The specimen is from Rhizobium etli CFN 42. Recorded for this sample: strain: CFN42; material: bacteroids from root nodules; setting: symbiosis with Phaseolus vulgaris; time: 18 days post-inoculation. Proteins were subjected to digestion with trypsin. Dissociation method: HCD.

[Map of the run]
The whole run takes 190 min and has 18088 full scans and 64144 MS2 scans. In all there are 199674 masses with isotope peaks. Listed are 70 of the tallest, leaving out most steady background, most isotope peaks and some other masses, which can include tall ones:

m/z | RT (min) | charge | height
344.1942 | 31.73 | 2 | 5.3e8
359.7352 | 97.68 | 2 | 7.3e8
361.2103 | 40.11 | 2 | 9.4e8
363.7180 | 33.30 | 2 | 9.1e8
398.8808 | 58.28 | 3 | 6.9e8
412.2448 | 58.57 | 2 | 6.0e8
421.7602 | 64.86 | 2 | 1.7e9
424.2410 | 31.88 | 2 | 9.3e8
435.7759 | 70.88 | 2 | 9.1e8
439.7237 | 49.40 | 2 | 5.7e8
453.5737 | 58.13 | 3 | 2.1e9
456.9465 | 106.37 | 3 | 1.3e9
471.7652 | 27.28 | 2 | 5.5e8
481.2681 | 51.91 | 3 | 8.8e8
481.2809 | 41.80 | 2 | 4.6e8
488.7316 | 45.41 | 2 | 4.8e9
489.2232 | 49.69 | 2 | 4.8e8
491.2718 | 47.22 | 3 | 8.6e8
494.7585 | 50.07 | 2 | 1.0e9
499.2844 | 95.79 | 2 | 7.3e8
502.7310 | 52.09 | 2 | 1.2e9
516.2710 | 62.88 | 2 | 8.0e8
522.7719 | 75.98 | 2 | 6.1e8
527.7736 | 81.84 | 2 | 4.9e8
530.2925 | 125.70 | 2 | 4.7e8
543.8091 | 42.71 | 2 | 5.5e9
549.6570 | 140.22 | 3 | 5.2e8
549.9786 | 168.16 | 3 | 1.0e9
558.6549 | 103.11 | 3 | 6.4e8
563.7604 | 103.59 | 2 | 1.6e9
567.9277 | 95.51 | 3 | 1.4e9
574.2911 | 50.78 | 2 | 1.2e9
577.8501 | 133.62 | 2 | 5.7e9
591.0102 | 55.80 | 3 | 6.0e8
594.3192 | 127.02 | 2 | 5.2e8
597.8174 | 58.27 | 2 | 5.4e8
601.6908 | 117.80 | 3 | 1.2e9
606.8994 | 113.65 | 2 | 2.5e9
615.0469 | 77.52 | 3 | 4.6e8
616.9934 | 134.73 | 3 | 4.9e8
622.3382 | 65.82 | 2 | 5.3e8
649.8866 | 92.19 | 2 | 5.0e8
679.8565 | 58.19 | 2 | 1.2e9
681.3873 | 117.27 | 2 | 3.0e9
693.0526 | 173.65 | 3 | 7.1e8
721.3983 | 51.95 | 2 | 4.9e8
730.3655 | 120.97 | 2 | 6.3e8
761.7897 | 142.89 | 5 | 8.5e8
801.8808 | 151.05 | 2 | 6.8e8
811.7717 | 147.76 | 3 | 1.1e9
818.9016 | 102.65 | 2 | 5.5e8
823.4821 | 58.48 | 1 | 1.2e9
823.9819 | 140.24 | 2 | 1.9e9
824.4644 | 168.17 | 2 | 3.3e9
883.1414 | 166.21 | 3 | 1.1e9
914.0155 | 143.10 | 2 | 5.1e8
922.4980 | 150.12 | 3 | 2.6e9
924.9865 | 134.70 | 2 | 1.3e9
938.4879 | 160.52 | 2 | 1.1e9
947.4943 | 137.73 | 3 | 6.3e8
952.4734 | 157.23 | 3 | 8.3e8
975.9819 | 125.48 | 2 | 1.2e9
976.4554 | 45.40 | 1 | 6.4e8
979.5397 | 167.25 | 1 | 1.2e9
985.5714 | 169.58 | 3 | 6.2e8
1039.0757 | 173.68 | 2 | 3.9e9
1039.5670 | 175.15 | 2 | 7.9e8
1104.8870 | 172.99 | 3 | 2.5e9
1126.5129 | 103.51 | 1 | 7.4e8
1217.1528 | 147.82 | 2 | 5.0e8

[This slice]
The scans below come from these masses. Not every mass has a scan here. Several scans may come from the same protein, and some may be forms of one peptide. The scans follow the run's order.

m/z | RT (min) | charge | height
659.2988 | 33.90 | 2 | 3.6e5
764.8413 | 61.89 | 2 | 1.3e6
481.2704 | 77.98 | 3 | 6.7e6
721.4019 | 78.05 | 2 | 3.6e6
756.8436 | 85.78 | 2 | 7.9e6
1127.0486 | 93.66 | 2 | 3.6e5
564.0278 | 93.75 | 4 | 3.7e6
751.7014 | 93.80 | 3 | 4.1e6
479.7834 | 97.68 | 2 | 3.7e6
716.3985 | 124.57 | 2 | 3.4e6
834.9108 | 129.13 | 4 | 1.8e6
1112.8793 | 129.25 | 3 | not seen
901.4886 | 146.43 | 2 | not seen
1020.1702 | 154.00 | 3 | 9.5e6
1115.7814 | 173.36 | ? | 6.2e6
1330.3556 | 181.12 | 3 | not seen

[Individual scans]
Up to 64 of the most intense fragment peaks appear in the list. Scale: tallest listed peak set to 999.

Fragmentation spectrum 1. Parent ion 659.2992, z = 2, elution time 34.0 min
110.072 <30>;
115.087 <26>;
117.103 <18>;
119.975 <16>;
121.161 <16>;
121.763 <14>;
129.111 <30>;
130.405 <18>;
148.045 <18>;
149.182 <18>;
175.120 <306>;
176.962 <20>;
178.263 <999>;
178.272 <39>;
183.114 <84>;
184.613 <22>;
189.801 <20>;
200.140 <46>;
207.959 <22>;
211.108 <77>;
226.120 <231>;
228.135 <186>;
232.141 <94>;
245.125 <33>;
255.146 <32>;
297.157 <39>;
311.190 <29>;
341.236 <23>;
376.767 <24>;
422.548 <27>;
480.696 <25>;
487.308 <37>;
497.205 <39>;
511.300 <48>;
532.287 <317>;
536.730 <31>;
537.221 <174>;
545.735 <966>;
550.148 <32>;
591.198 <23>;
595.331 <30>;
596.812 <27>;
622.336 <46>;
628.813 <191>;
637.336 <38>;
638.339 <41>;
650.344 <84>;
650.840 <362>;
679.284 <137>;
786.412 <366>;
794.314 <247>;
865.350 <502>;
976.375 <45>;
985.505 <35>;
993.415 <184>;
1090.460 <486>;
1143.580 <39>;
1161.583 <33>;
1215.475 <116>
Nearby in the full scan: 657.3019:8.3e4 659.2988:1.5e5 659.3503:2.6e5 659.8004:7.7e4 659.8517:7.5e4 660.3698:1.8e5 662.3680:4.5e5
Labelled peaks:
175.120,y1
679.284,y5
794.314,y6
865.350,y7
993.415,y8
497.205,y8²⁺
1090.460,y9
545.735,y9²⁺
228.135,b2
976.375,y8-NH3
536.730,y9-H2O²⁺
537.221,y9-NH3²⁺
211.108,b2-NH3
200.140,a2
226.120,internal PQ
297.157,internal PQA
Peptide: INPQADENTC(cam)R (very likely)
Source protein: Probable ABC transporter, ATP-binding protein (RHE_CH01180, Q2KB01)
Probably mixed in: RATISAADAQASR, charge 2, m/z 659.35; its peaks: y5 532.287, b8 786.412, b10 985.505, b12 1143.580, y12 1161.583

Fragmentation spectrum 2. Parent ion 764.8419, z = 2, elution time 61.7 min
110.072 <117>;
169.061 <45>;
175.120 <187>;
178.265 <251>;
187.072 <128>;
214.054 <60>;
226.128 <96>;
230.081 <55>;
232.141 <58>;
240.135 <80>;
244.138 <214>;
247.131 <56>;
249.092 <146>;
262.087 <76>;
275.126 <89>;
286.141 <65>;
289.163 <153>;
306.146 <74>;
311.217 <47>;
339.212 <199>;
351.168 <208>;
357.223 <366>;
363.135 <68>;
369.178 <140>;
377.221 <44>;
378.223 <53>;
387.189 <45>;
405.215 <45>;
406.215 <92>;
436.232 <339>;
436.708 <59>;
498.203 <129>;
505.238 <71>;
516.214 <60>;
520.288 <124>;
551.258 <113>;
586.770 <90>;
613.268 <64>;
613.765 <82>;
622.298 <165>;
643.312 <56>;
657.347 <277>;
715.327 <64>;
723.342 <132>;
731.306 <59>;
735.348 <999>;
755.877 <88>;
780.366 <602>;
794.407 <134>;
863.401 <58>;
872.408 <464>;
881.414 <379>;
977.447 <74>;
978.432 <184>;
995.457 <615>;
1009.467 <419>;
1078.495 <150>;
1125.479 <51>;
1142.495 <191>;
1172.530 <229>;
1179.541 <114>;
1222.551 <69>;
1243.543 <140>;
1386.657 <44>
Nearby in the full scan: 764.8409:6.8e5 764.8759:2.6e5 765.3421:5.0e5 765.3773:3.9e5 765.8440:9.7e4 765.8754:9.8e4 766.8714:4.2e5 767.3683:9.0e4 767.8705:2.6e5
Labelled peaks:
175.120,y1
232.141,y2
289.163,y3
436.232,y4
551.258,y5
622.298,y6
723.342,y7
780.366,y8
881.414,y9
995.457,y10
1142.495,y11
1243.543,y12
187.072,b2
286.141,b3
387.189,b4
978.432,b10
863.401,y9-H2O
977.447,y10-H2O
1078.495,y11-CH4SO
1179.541,y12-CH4SO
613.268,y12-H2O²⁺
613.765,y12-NH3²⁺
169.061,b2-H2O
369.178,b4-H2O
516.214,b5-H2O
731.306,b7-H2O
249.092,internal TM(ox)
262.087,internal M(ox)N
363.135,internal TM(ox)N
Peptide: EGVTM(ox)NTGTADFGGR (near certain)
Source protein: Acyl-[acyl-carrier-protein]--UDP-N-acetylglucosamine O-acyltransferase (lpxA, Q2K8X7)

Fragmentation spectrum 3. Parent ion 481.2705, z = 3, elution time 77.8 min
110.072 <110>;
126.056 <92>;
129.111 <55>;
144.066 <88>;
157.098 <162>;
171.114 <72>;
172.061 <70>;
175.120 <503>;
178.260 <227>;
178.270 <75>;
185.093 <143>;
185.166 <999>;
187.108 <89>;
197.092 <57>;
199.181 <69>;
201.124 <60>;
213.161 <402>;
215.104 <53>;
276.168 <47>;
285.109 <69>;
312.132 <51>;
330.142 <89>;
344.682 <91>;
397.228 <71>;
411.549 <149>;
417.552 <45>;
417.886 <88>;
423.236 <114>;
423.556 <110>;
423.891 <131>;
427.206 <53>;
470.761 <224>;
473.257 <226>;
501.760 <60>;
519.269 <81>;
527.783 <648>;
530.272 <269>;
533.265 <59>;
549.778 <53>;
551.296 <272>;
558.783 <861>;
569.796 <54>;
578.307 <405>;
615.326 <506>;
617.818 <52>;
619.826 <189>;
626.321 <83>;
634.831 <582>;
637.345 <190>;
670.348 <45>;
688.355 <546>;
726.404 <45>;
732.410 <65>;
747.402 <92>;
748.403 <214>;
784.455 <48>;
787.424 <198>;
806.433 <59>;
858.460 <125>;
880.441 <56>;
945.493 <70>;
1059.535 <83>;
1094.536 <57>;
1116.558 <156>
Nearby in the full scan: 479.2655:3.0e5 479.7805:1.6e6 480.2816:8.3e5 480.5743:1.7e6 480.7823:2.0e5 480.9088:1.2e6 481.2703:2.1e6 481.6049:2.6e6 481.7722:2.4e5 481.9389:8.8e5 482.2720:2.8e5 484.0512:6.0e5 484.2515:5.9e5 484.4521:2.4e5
Labelled peaks:
175.120,y1
276.168,y2
423.236,y3
551.296,y4
688.355,y5
344.682,y5²⁺
787.424,y6
858.460,y7
945.493,y8
501.760,y9²⁺
1059.535,y10
530.272,y10²⁺
1116.558,y11
558.783,y11²⁺
615.326,y12²⁺
213.161,b2
670.348,y5-H2O
549.778,y11-H2O²⁺
185.166,a2
171.114,internal LG
110.072,Imm-H
Peptide: VILGGGSAVHQFTR (near certain)
Source protein: Acyl-[acyl-carrier-protein]--UDP-N-acetylglucosamine O-acyltransferase (lpxA, Q2K8X7)

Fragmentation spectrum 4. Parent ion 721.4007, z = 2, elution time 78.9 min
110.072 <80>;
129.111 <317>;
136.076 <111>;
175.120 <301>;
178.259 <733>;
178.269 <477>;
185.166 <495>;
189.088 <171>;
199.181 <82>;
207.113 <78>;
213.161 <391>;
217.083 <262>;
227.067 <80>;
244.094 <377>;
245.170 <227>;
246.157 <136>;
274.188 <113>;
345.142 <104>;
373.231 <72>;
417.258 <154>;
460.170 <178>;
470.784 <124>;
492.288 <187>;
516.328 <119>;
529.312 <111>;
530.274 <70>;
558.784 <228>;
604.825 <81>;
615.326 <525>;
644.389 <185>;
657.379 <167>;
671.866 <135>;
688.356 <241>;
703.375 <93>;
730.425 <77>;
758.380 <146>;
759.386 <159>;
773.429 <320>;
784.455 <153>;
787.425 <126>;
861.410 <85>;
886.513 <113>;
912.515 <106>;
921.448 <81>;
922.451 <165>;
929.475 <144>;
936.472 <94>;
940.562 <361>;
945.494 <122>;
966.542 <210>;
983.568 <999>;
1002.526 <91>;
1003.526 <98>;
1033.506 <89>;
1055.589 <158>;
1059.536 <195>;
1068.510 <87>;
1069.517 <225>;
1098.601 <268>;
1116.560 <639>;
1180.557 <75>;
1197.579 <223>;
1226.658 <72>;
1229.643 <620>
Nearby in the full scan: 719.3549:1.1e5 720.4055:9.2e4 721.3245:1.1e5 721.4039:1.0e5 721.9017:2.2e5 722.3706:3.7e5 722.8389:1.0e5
Same neutral mass as scan 3, in a different charge state. Recurring here: that scan's y5, y6, y8, y10, y10²⁺, y11, y11²⁺ and y12²⁺.
Labelled peaks:
175.120,y1
688.356,y5
787.425,y6
945.494,y8
1002.526,y9
1059.536,y10
530.274,y10²⁺
1116.560,y11
558.784,y11²⁺
1229.643,y12
615.326,y12²⁺
671.866,y13²⁺
213.161,b2
185.166,a2
110.072,Imm-H
1003.526,y9 13C
Peptide: VILGGGSAVHQFTR (near certain)
Source protein: Acyl-[acyl-carrier-protein]--UDP-N-acetylglucosamine O-acyltransferase (lpxA, Q2K8X7)

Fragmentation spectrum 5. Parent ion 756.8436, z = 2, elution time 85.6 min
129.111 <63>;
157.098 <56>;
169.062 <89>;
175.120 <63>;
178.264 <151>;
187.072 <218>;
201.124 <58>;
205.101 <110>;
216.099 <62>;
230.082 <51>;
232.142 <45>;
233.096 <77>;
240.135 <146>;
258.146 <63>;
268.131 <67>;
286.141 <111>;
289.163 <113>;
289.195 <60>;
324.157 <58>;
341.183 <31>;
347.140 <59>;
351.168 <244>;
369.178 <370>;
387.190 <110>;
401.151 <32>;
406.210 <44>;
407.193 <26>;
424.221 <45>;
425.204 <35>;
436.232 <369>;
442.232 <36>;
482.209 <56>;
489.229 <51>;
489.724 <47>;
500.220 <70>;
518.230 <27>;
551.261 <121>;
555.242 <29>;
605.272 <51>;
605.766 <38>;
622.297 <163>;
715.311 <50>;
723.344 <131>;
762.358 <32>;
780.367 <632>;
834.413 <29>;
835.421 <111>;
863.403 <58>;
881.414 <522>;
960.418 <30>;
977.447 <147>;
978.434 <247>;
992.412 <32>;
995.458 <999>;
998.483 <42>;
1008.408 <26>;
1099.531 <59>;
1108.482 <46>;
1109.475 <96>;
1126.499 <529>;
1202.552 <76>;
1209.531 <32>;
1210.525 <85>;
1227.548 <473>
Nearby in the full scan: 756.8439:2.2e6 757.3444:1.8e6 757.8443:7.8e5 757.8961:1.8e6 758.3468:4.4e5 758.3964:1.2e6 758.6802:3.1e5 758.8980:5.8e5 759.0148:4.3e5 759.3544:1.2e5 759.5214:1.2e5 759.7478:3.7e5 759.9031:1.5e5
Relative to scan 2, the neutral mass is about 16.00 Da lighter. The peaks in common include that scan's y3, y4, y5, y6, y7, y8, y9 and y10. Shifted by that mass: scan 2's y11 to 1126.499, y12 to 1227.548.
Labelled peaks:
175.120,y1
232.142,y2
289.163,y3
436.232,y4
551.261,y5
622.297,y6
723.344,y7
780.367,y8
881.414,y9
995.458,y10
1126.499,y11
1227.548,y12
187.072,b2
286.141,b3
387.190,b4
518.230,b5
605.272,y6-NH3
762.358,y8-H2O
863.403,y9-H2O
977.447,y10-H2O
978.434,y10-NH3
489.229,y10-H2O²⁺
489.724,y10-NH3²⁺
1108.482,y11-H2O
1109.475,y11-NH3
555.242,y11-NH3²⁺
1209.531,y12-H2O
1210.525,y12-NH3
605.766,y12-NH3²⁺
169.062,b2-H2O
268.131,b3-H2O
369.178,b4-H2O
500.220,b5-H2O
715.311,b7-H2O
258.146,a3
157.098,internal GV
201.124,internal VT
205.101,internal TM-CO
216.099,internal NT
233.096,internal TM
347.140,internal TMN
Peptide: EGVTMNTGTADFGGR (near certain)
Source protein: Acyl-[acyl-carrier-protein]--UDP-N-acetylglucosamine O-acyltransferase (lpxA, Q2K8X7)

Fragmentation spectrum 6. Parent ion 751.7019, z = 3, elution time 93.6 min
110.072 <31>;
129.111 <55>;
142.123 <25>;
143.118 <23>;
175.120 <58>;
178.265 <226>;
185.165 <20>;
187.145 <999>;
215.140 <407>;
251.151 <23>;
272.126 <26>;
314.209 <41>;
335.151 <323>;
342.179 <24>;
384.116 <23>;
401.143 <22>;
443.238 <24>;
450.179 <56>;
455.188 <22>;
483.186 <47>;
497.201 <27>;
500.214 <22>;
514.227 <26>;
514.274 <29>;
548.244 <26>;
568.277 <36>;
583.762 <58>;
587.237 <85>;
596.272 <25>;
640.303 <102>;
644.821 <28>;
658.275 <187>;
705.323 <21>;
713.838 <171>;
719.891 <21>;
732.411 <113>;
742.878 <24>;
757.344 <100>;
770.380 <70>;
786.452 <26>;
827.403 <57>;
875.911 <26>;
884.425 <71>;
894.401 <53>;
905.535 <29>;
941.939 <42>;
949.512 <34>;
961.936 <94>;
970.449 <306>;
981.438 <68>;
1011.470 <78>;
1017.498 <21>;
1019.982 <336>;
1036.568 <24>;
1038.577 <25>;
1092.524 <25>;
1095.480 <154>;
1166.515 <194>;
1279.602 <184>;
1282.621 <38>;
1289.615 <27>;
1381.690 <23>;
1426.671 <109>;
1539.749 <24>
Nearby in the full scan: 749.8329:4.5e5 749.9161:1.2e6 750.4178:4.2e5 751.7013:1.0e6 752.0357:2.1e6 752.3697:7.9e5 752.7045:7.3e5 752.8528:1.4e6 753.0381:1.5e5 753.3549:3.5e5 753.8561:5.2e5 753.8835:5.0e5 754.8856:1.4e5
Labelled peaks:
175.120,y1
335.151,y2
450.179,y3
587.237,y4
658.275,y5
757.344,y6
894.401,y7
981.438,y8
1095.480,y9
548.244,y9²⁺
1166.515,y10
583.762,y10²⁺
1279.602,y11
640.303,y11²⁺
1426.671,y12
713.838,y12²⁺
1539.749,y13
770.380,y13²⁺
827.403,y14²⁺
884.425,y15²⁺
941.939,y16²⁺
970.449,y17²⁺
1019.982,y18²⁺
215.140,b2
314.209,b3
705.323,y12-NH3²⁺
875.911,y15-NH3²⁺
961.936,y17-NH3²⁺
1011.470,y18-NH3²⁺
187.145,a2
272.126,internal VGD
342.179,internal NNL
401.143,internal GDNN
110.072,Imm-H
Peptide: TIVGDNNLFLANSHVAHDC(cam)R (near certain)
Source protein: Acyl-[acyl-carrier-protein]--UDP-N-acetylglucosamine O-acyltransferase (lpxA, Q2K8X7)

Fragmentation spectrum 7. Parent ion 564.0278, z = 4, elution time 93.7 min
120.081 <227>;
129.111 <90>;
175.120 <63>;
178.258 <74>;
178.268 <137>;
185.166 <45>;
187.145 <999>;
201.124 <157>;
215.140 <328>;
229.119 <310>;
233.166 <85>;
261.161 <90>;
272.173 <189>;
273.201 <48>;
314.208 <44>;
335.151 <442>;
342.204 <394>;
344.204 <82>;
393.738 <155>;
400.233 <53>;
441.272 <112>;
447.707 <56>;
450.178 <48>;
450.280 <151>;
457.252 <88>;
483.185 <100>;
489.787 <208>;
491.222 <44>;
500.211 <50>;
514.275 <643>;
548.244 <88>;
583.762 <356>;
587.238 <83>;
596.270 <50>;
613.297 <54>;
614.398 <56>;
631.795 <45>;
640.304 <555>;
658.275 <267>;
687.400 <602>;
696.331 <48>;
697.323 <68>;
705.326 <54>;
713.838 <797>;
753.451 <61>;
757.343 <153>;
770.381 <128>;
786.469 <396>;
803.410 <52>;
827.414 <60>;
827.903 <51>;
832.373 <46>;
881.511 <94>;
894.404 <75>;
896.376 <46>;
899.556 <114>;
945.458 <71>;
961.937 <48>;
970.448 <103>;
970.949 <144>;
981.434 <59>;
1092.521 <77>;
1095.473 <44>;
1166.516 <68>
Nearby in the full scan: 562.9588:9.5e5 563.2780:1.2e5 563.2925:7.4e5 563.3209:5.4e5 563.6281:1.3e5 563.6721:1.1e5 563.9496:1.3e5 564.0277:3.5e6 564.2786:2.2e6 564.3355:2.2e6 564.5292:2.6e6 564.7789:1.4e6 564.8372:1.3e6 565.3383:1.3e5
The same neutral mass as scan 6, in a different charge state and at about the same time. Shared peaks include that scan's y9, y9²⁺, y10, y10²⁺, y11²⁺, y12²⁺, y13²⁺ and y17²⁺.
Labelled peaks:
175.120,y1
335.151,y2
450.178,y3
587.238,y4
658.275,y5
757.343,y6
894.404,y7
447.707,y7²⁺
981.434,y8
491.222,y8²⁺
1095.473,y9
548.244,y9²⁺
1166.516,y10
583.762,y10²⁺
640.304,y11²⁺
713.838,y12²⁺
770.381,y13²⁺
970.448,y17²⁺
215.140,b2
314.208,b3
631.795,y11-NH3²⁺
705.326,y12-NH3²⁺
961.937,y17-NH3²⁺
696.331,b7-H2O
697.323,b7-NH3
187.145,a2
233.166,internal LF-CO
261.161,internal LF
120.081,Imm-F
970.949,y17²⁺ 13C
Peptide: TIVGDNNLFLANSHVAHDC(cam)R (near certain)
Source protein: Acyl-[acyl-carrier-protein]--UDP-N-acetylglucosamine O-acyltransferase (lpxA, Q2K8X7)

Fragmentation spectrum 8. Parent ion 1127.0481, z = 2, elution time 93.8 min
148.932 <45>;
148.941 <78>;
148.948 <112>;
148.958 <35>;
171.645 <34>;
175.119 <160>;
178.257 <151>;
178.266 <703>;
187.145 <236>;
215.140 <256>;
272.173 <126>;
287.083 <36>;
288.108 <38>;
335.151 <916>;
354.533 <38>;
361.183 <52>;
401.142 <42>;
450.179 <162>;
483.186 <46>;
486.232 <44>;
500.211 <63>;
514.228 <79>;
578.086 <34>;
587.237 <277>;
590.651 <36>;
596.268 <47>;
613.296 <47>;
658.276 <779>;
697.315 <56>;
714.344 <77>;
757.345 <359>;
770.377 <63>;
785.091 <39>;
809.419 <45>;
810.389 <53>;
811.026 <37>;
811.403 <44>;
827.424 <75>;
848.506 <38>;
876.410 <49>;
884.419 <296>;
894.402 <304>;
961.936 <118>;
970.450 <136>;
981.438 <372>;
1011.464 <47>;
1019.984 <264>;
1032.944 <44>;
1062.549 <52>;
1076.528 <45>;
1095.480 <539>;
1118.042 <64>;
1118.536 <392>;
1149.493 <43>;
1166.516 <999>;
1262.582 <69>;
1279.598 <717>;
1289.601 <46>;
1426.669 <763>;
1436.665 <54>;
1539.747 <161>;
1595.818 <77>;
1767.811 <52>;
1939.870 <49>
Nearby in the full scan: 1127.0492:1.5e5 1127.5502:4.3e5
Same neutral mass as scan 7, in a different charge state and at about the same time. Shared peaks include that scan's y5, y6, y7, y8, y9, y10, y13²⁺ and y17²⁺.
Labelled peaks:
175.119,y1
335.151,y2
450.179,y3
587.237,y4
658.276,y5
757.345,y6
894.402,y7
981.438,y8
1095.480,y9
1166.516,y10
1279.598,y11
1426.669,y12
1539.747,y13
770.377,y13²⁺
884.419,y15²⁺
1939.870,y17
970.450,y17²⁺
1019.984,y18²⁺
1076.528,y19²⁺
215.140,b2
714.344,b7
827.424,b8
1595.818,b15
1149.493,y10-NH3
1262.582,y11-NH3
961.936,y17-NH3²⁺
1011.464,y18-NH3²⁺
697.315,b7-NH3
809.419,b8-H2O
187.145,a2
1118.042,prec-H2O²⁺
1118.536,prec-NH3²⁺
401.142,internal GDNN
Peptide: TIVGDNNLFLANSHVAHDC(cam)R (near certain)
Source protein: Acyl-[acyl-carrier-protein]--UDP-N-acetylglucosamine O-acyltransferase (lpxA, Q2K8X7)

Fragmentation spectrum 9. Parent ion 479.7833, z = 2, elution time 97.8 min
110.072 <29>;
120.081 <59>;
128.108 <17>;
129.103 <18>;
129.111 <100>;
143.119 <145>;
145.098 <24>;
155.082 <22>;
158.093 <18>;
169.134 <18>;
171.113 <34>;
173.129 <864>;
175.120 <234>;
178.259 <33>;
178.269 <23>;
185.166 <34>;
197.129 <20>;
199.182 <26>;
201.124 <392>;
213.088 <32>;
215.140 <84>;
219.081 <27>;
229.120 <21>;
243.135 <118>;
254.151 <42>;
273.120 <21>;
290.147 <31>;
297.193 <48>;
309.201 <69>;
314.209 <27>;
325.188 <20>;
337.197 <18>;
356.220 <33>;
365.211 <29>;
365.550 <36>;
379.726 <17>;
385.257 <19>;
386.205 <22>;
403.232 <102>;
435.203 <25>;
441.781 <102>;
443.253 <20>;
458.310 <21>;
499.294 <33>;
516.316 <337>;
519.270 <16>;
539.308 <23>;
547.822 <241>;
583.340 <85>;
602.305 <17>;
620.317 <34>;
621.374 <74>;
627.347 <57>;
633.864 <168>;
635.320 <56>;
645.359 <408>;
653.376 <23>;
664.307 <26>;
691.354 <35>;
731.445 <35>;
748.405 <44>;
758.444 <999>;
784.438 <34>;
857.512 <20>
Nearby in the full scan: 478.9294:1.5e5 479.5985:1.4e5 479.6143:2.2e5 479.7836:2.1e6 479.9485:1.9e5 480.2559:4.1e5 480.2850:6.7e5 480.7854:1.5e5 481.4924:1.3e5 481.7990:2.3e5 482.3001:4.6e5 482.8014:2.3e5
Labelled peaks:
175.120,y1
290.147,y2
403.232,y3
516.316,y4
645.359,y5
758.444,y6
379.726,y6²⁺
857.512,y7
201.124,b2
314.209,b3
443.253,b4
158.093,y1-NH3
273.120,y2-NH3
386.205,y3-NH3
499.294,y4-NH3
627.347,y5-H2O
173.129,a2
215.140,internal IE-CO
229.120,internal ID
243.135,internal IE
356.220,internal IEI
Peptide: TVIEIIDR (near certain)
Source protein: Uncharacterized protein (RHE_CH01988, Q2K8R3)

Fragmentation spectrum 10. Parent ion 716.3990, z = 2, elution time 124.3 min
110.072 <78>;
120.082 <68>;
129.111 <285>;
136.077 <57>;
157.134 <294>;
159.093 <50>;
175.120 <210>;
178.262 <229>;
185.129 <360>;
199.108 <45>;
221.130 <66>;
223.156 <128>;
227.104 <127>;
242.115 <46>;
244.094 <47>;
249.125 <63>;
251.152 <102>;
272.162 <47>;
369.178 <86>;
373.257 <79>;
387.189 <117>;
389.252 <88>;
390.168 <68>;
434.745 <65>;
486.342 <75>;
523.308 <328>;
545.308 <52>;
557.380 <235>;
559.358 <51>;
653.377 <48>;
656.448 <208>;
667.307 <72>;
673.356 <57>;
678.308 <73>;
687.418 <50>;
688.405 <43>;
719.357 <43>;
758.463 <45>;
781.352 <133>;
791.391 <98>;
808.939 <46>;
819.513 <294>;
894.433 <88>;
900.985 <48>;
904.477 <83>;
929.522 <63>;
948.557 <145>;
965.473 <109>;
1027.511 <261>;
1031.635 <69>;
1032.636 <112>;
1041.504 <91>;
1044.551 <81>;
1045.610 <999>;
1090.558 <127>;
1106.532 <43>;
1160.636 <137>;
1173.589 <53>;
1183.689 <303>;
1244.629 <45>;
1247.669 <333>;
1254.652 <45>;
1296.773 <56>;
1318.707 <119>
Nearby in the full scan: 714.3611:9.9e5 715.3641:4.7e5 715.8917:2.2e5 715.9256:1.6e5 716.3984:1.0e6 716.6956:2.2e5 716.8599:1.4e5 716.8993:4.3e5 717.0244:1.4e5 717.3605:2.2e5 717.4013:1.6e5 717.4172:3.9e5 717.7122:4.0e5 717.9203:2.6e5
Labelled peaks:
175.120,y1
373.257,y3
486.342,y4
557.380,y5
656.448,y6
819.513,y7
948.557,y8
1045.610,y9
523.308,y9²⁺
1160.636,y10
1247.669,y11
1318.707,y12
185.129,b2
272.162,b3
387.189,b4
369.178,b4-H2O
157.134,a2
199.108,internal PE-CO
227.104,internal PE
390.168,internal PEY
673.356,internal PEYVAI
136.077,Imm-Y
Peptide: IASDPEYVAIVVR (near certain)
Source protein: Uncharacterized protein (RHE_CH01988, Q2K8R3)

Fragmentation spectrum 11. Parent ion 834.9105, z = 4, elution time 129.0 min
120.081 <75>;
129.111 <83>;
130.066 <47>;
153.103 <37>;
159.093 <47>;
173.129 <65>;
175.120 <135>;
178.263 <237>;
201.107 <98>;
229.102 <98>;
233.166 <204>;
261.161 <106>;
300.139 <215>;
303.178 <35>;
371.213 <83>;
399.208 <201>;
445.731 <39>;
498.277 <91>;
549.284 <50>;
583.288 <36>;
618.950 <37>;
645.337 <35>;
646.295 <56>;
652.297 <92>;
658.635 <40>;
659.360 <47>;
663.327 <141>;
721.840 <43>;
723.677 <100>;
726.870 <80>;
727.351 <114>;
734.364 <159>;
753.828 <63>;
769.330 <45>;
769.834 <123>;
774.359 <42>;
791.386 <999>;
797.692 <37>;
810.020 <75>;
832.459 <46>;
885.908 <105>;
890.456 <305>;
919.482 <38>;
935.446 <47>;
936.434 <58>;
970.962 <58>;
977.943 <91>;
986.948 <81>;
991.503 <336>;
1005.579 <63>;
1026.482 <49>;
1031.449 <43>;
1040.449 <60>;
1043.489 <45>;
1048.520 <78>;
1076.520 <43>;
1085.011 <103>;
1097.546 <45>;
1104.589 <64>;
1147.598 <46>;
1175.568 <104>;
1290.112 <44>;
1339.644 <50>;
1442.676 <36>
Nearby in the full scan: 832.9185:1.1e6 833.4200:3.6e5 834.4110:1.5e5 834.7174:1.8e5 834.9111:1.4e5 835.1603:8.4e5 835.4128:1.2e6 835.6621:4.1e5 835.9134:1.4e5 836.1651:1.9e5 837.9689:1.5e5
Labelled peaks:
175.120,y1
549.284,y4
663.327,y5
734.364,y6
791.386,y7
890.456,y8
445.731,y8²⁺
991.503,y9
1104.589,y10
1175.568,y22²⁺
1290.112,y25²⁺
1339.644,y26²⁺
261.161,b2
659.360,b6
646.295,y5-NH3
774.359,y7-NH3
645.337,y12-NH3²⁺
233.166,a2
201.107,internal PM-CO
229.102,internal PM
300.139,internal PMA
399.208,internal PMAV
498.277,internal PMAVV
120.081,Imm-F
Peptide: IFPMAVVGGDPQSVHHGGEDTTLTVGANC(cam)TIR (very likely)
Source protein: Acyl-[acyl-carrier-protein]--UDP-N-acetylglucosamine O-acyltransferase (lpxA, Q2K8X7)

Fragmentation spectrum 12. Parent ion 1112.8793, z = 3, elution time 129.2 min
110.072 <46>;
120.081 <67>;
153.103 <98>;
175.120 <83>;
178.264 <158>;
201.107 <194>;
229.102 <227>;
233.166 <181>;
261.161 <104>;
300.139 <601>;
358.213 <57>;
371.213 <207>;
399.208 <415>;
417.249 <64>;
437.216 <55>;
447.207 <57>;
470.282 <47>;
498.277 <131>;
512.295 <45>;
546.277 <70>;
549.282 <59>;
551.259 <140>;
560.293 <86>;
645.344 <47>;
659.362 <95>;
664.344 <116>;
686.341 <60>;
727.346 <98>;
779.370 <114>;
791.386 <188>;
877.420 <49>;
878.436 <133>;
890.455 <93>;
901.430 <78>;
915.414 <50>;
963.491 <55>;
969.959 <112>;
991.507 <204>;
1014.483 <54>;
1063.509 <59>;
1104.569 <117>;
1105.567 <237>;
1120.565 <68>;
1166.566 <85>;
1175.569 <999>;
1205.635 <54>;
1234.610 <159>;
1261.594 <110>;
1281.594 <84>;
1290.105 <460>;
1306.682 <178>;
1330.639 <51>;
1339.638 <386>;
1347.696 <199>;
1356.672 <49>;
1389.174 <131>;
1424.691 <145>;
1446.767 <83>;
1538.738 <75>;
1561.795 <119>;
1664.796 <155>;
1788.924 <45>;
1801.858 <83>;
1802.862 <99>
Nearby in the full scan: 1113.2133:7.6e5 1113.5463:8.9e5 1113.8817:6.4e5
The same neutral mass as scan 11, at another charge and at about the same time. Recurring here: scan 11's y1, y4, y7, y8, y9, y22²⁺, y25²⁺ and y26²⁺.
Labelled peaks:
175.120,y1
549.282,y4
791.386,y7
890.455,y8
991.507,y9
1205.635,y11
1306.682,y12
1664.796,y16
1801.858,y17
901.430,y17²⁺
969.959,y18²⁺
1175.569,y22²⁺
1261.594,y24²⁺
1290.105,y25²⁺
1339.638,y26²⁺
1389.174,y27²⁺
1424.691,y28²⁺
1538.738,y30²⁺
261.161,b2
358.213,b3
560.293,b5
659.362,b6
437.216,y8-NH3²⁺
1166.566,y22-H2O²⁺
1281.594,y25-NH3²⁺
1330.639,y26-H2O²⁺
233.166,a2
201.107,internal PM-CO
229.102,internal PM
300.139,internal PMA
399.208,internal PMAV
447.207,internal FPMA
498.277,internal PMAVV
686.341,internal PQSVHH
110.072,Imm-H
120.081,Imm-F
1802.862,y17 13C
Peptide: IFPMAVVGGDPQSVHHGGEDTTLTVGANC(cam)TIR (near certain)
Source protein: Acyl-[acyl-carrier-protein]--UDP-N-acetylglucosamine O-acyltransferase (lpxA, Q2K8X7)

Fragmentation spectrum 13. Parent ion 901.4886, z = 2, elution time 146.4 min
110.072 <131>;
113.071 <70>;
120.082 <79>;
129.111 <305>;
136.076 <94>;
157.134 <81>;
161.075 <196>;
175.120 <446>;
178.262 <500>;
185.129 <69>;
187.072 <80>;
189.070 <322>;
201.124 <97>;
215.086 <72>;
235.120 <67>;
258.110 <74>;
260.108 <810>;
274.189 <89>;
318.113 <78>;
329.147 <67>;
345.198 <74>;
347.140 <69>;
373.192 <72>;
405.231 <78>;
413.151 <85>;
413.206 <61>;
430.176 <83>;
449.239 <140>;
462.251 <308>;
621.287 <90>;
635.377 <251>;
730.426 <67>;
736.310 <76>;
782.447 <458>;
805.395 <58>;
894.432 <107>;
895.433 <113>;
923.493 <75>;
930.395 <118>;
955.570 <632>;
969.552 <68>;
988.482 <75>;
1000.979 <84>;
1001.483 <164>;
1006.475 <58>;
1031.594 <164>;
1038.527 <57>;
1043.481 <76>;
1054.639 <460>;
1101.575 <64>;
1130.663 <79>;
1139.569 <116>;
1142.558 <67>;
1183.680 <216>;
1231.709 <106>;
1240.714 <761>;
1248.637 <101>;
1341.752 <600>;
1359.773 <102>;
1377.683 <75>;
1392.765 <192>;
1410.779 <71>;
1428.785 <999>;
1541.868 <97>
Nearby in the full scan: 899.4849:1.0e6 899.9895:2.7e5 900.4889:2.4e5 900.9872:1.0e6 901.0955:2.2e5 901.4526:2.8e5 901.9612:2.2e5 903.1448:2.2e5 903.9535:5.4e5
Labelled peaks:
175.120,y1
730.426,y7
1031.594,y10
1130.663,y11
1231.709,y12
187.072,b2
258.110,b3
329.147,b4
1142.558,b12-NH3
Peptide: ADAALQ(deam)TVSTLSGGQLLR (toss-up); alternatively ADAALQTVSTLSGGQLLR as its M+1 isotope (long shot)
Deamidation and a 13C precursor both add about 1 Da.
Source protein: Probable ABC transporter, ATP-binding protein (RHE_CH01180, Q2KB01)

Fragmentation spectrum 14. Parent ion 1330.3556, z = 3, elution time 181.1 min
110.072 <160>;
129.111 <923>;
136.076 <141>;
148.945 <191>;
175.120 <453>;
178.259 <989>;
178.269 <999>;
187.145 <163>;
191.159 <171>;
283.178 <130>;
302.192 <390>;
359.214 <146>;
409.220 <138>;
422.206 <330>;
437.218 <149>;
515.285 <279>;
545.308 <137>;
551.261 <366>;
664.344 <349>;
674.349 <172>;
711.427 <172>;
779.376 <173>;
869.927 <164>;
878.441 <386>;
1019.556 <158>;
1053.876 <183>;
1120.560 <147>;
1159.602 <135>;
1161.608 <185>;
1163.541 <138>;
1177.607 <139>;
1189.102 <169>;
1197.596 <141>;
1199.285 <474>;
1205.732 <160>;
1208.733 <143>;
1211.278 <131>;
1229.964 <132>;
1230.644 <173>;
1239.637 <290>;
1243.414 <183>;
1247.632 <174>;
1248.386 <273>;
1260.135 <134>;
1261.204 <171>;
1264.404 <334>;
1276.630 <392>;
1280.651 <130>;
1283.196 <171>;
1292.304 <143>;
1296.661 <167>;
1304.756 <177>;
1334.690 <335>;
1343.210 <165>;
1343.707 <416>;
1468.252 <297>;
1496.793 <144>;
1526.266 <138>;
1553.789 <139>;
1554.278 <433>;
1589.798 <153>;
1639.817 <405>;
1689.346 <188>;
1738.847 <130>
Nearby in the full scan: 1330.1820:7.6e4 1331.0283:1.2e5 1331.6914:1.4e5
Labelled peaks: no assignments
Peptide: unassigned

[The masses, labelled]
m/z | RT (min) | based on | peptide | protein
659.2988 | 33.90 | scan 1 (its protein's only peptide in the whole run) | INPQADENTC(cam)R | Probable ABC transporter, ATP-binding protein (Q2KB01) (rests on one peptide)
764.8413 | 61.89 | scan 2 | EGVTM(ox)NTGTADFGGR | lpxA
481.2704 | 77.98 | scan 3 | VILGGGSAVHQFTR | lpxA
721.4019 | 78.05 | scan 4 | VILGGGSAVHQFTR | lpxA
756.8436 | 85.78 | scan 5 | EGVTMNTGTADFGGR | lpxA
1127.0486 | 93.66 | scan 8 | TIVGDNNLFLANSHVAHDC(cam)R | lpxA
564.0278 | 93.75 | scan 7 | TIVGDNNLFLANSHVAHDC(cam)R | lpxA
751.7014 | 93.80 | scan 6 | TIVGDNNLFLANSHVAHDC(cam)R | lpxA
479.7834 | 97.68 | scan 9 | TVIEIIDR | Uncharacterized protein (Q2K8R3)
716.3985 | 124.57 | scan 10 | IASDPEYVAIVVR | Uncharacterized protein (Q2K8R3)
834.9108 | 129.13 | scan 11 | IFPMAVVGGDPQSVHHGGEDTTLTVGANC(cam)TIR | lpxA
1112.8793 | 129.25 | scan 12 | IFPMAVVGGDPQSVHHGGEDTTLTVGANC(cam)TIR | lpxA
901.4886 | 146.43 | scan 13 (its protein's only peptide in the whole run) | ADAALQ(deam)TVSTLSGGQLLR (uncertain) | Probable ABC transporter, ATP-binding protein (Q2KB01) (rests on one peptide)
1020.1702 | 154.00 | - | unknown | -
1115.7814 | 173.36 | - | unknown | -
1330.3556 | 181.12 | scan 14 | unknown | -

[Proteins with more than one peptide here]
- Scans 1 and 13: 2 peptides of Probable ABC transporter, ATP-binding protein (RHE_CH01180, Q2KB01). These scans cover residues 423-433 and 443-460 of its 531 residues.
- Scans 2, 3, 4, 5, 6, 7, 8, 11 and 12: 4 peptides of Acyl-[acyl-carrier-protein]--UDP-N-acetylglucosamine O-acyltransferase (lpxA, Q2K8X7). These scans cover residues 64-130 and 153-166 of its 272 residues.
- Scans 9 and 10: 2 peptides of Uncharacterized protein (RHE_CH01988, Q2K8R3). These scans cover residues 101-113 and 156-163 of its 170 residues.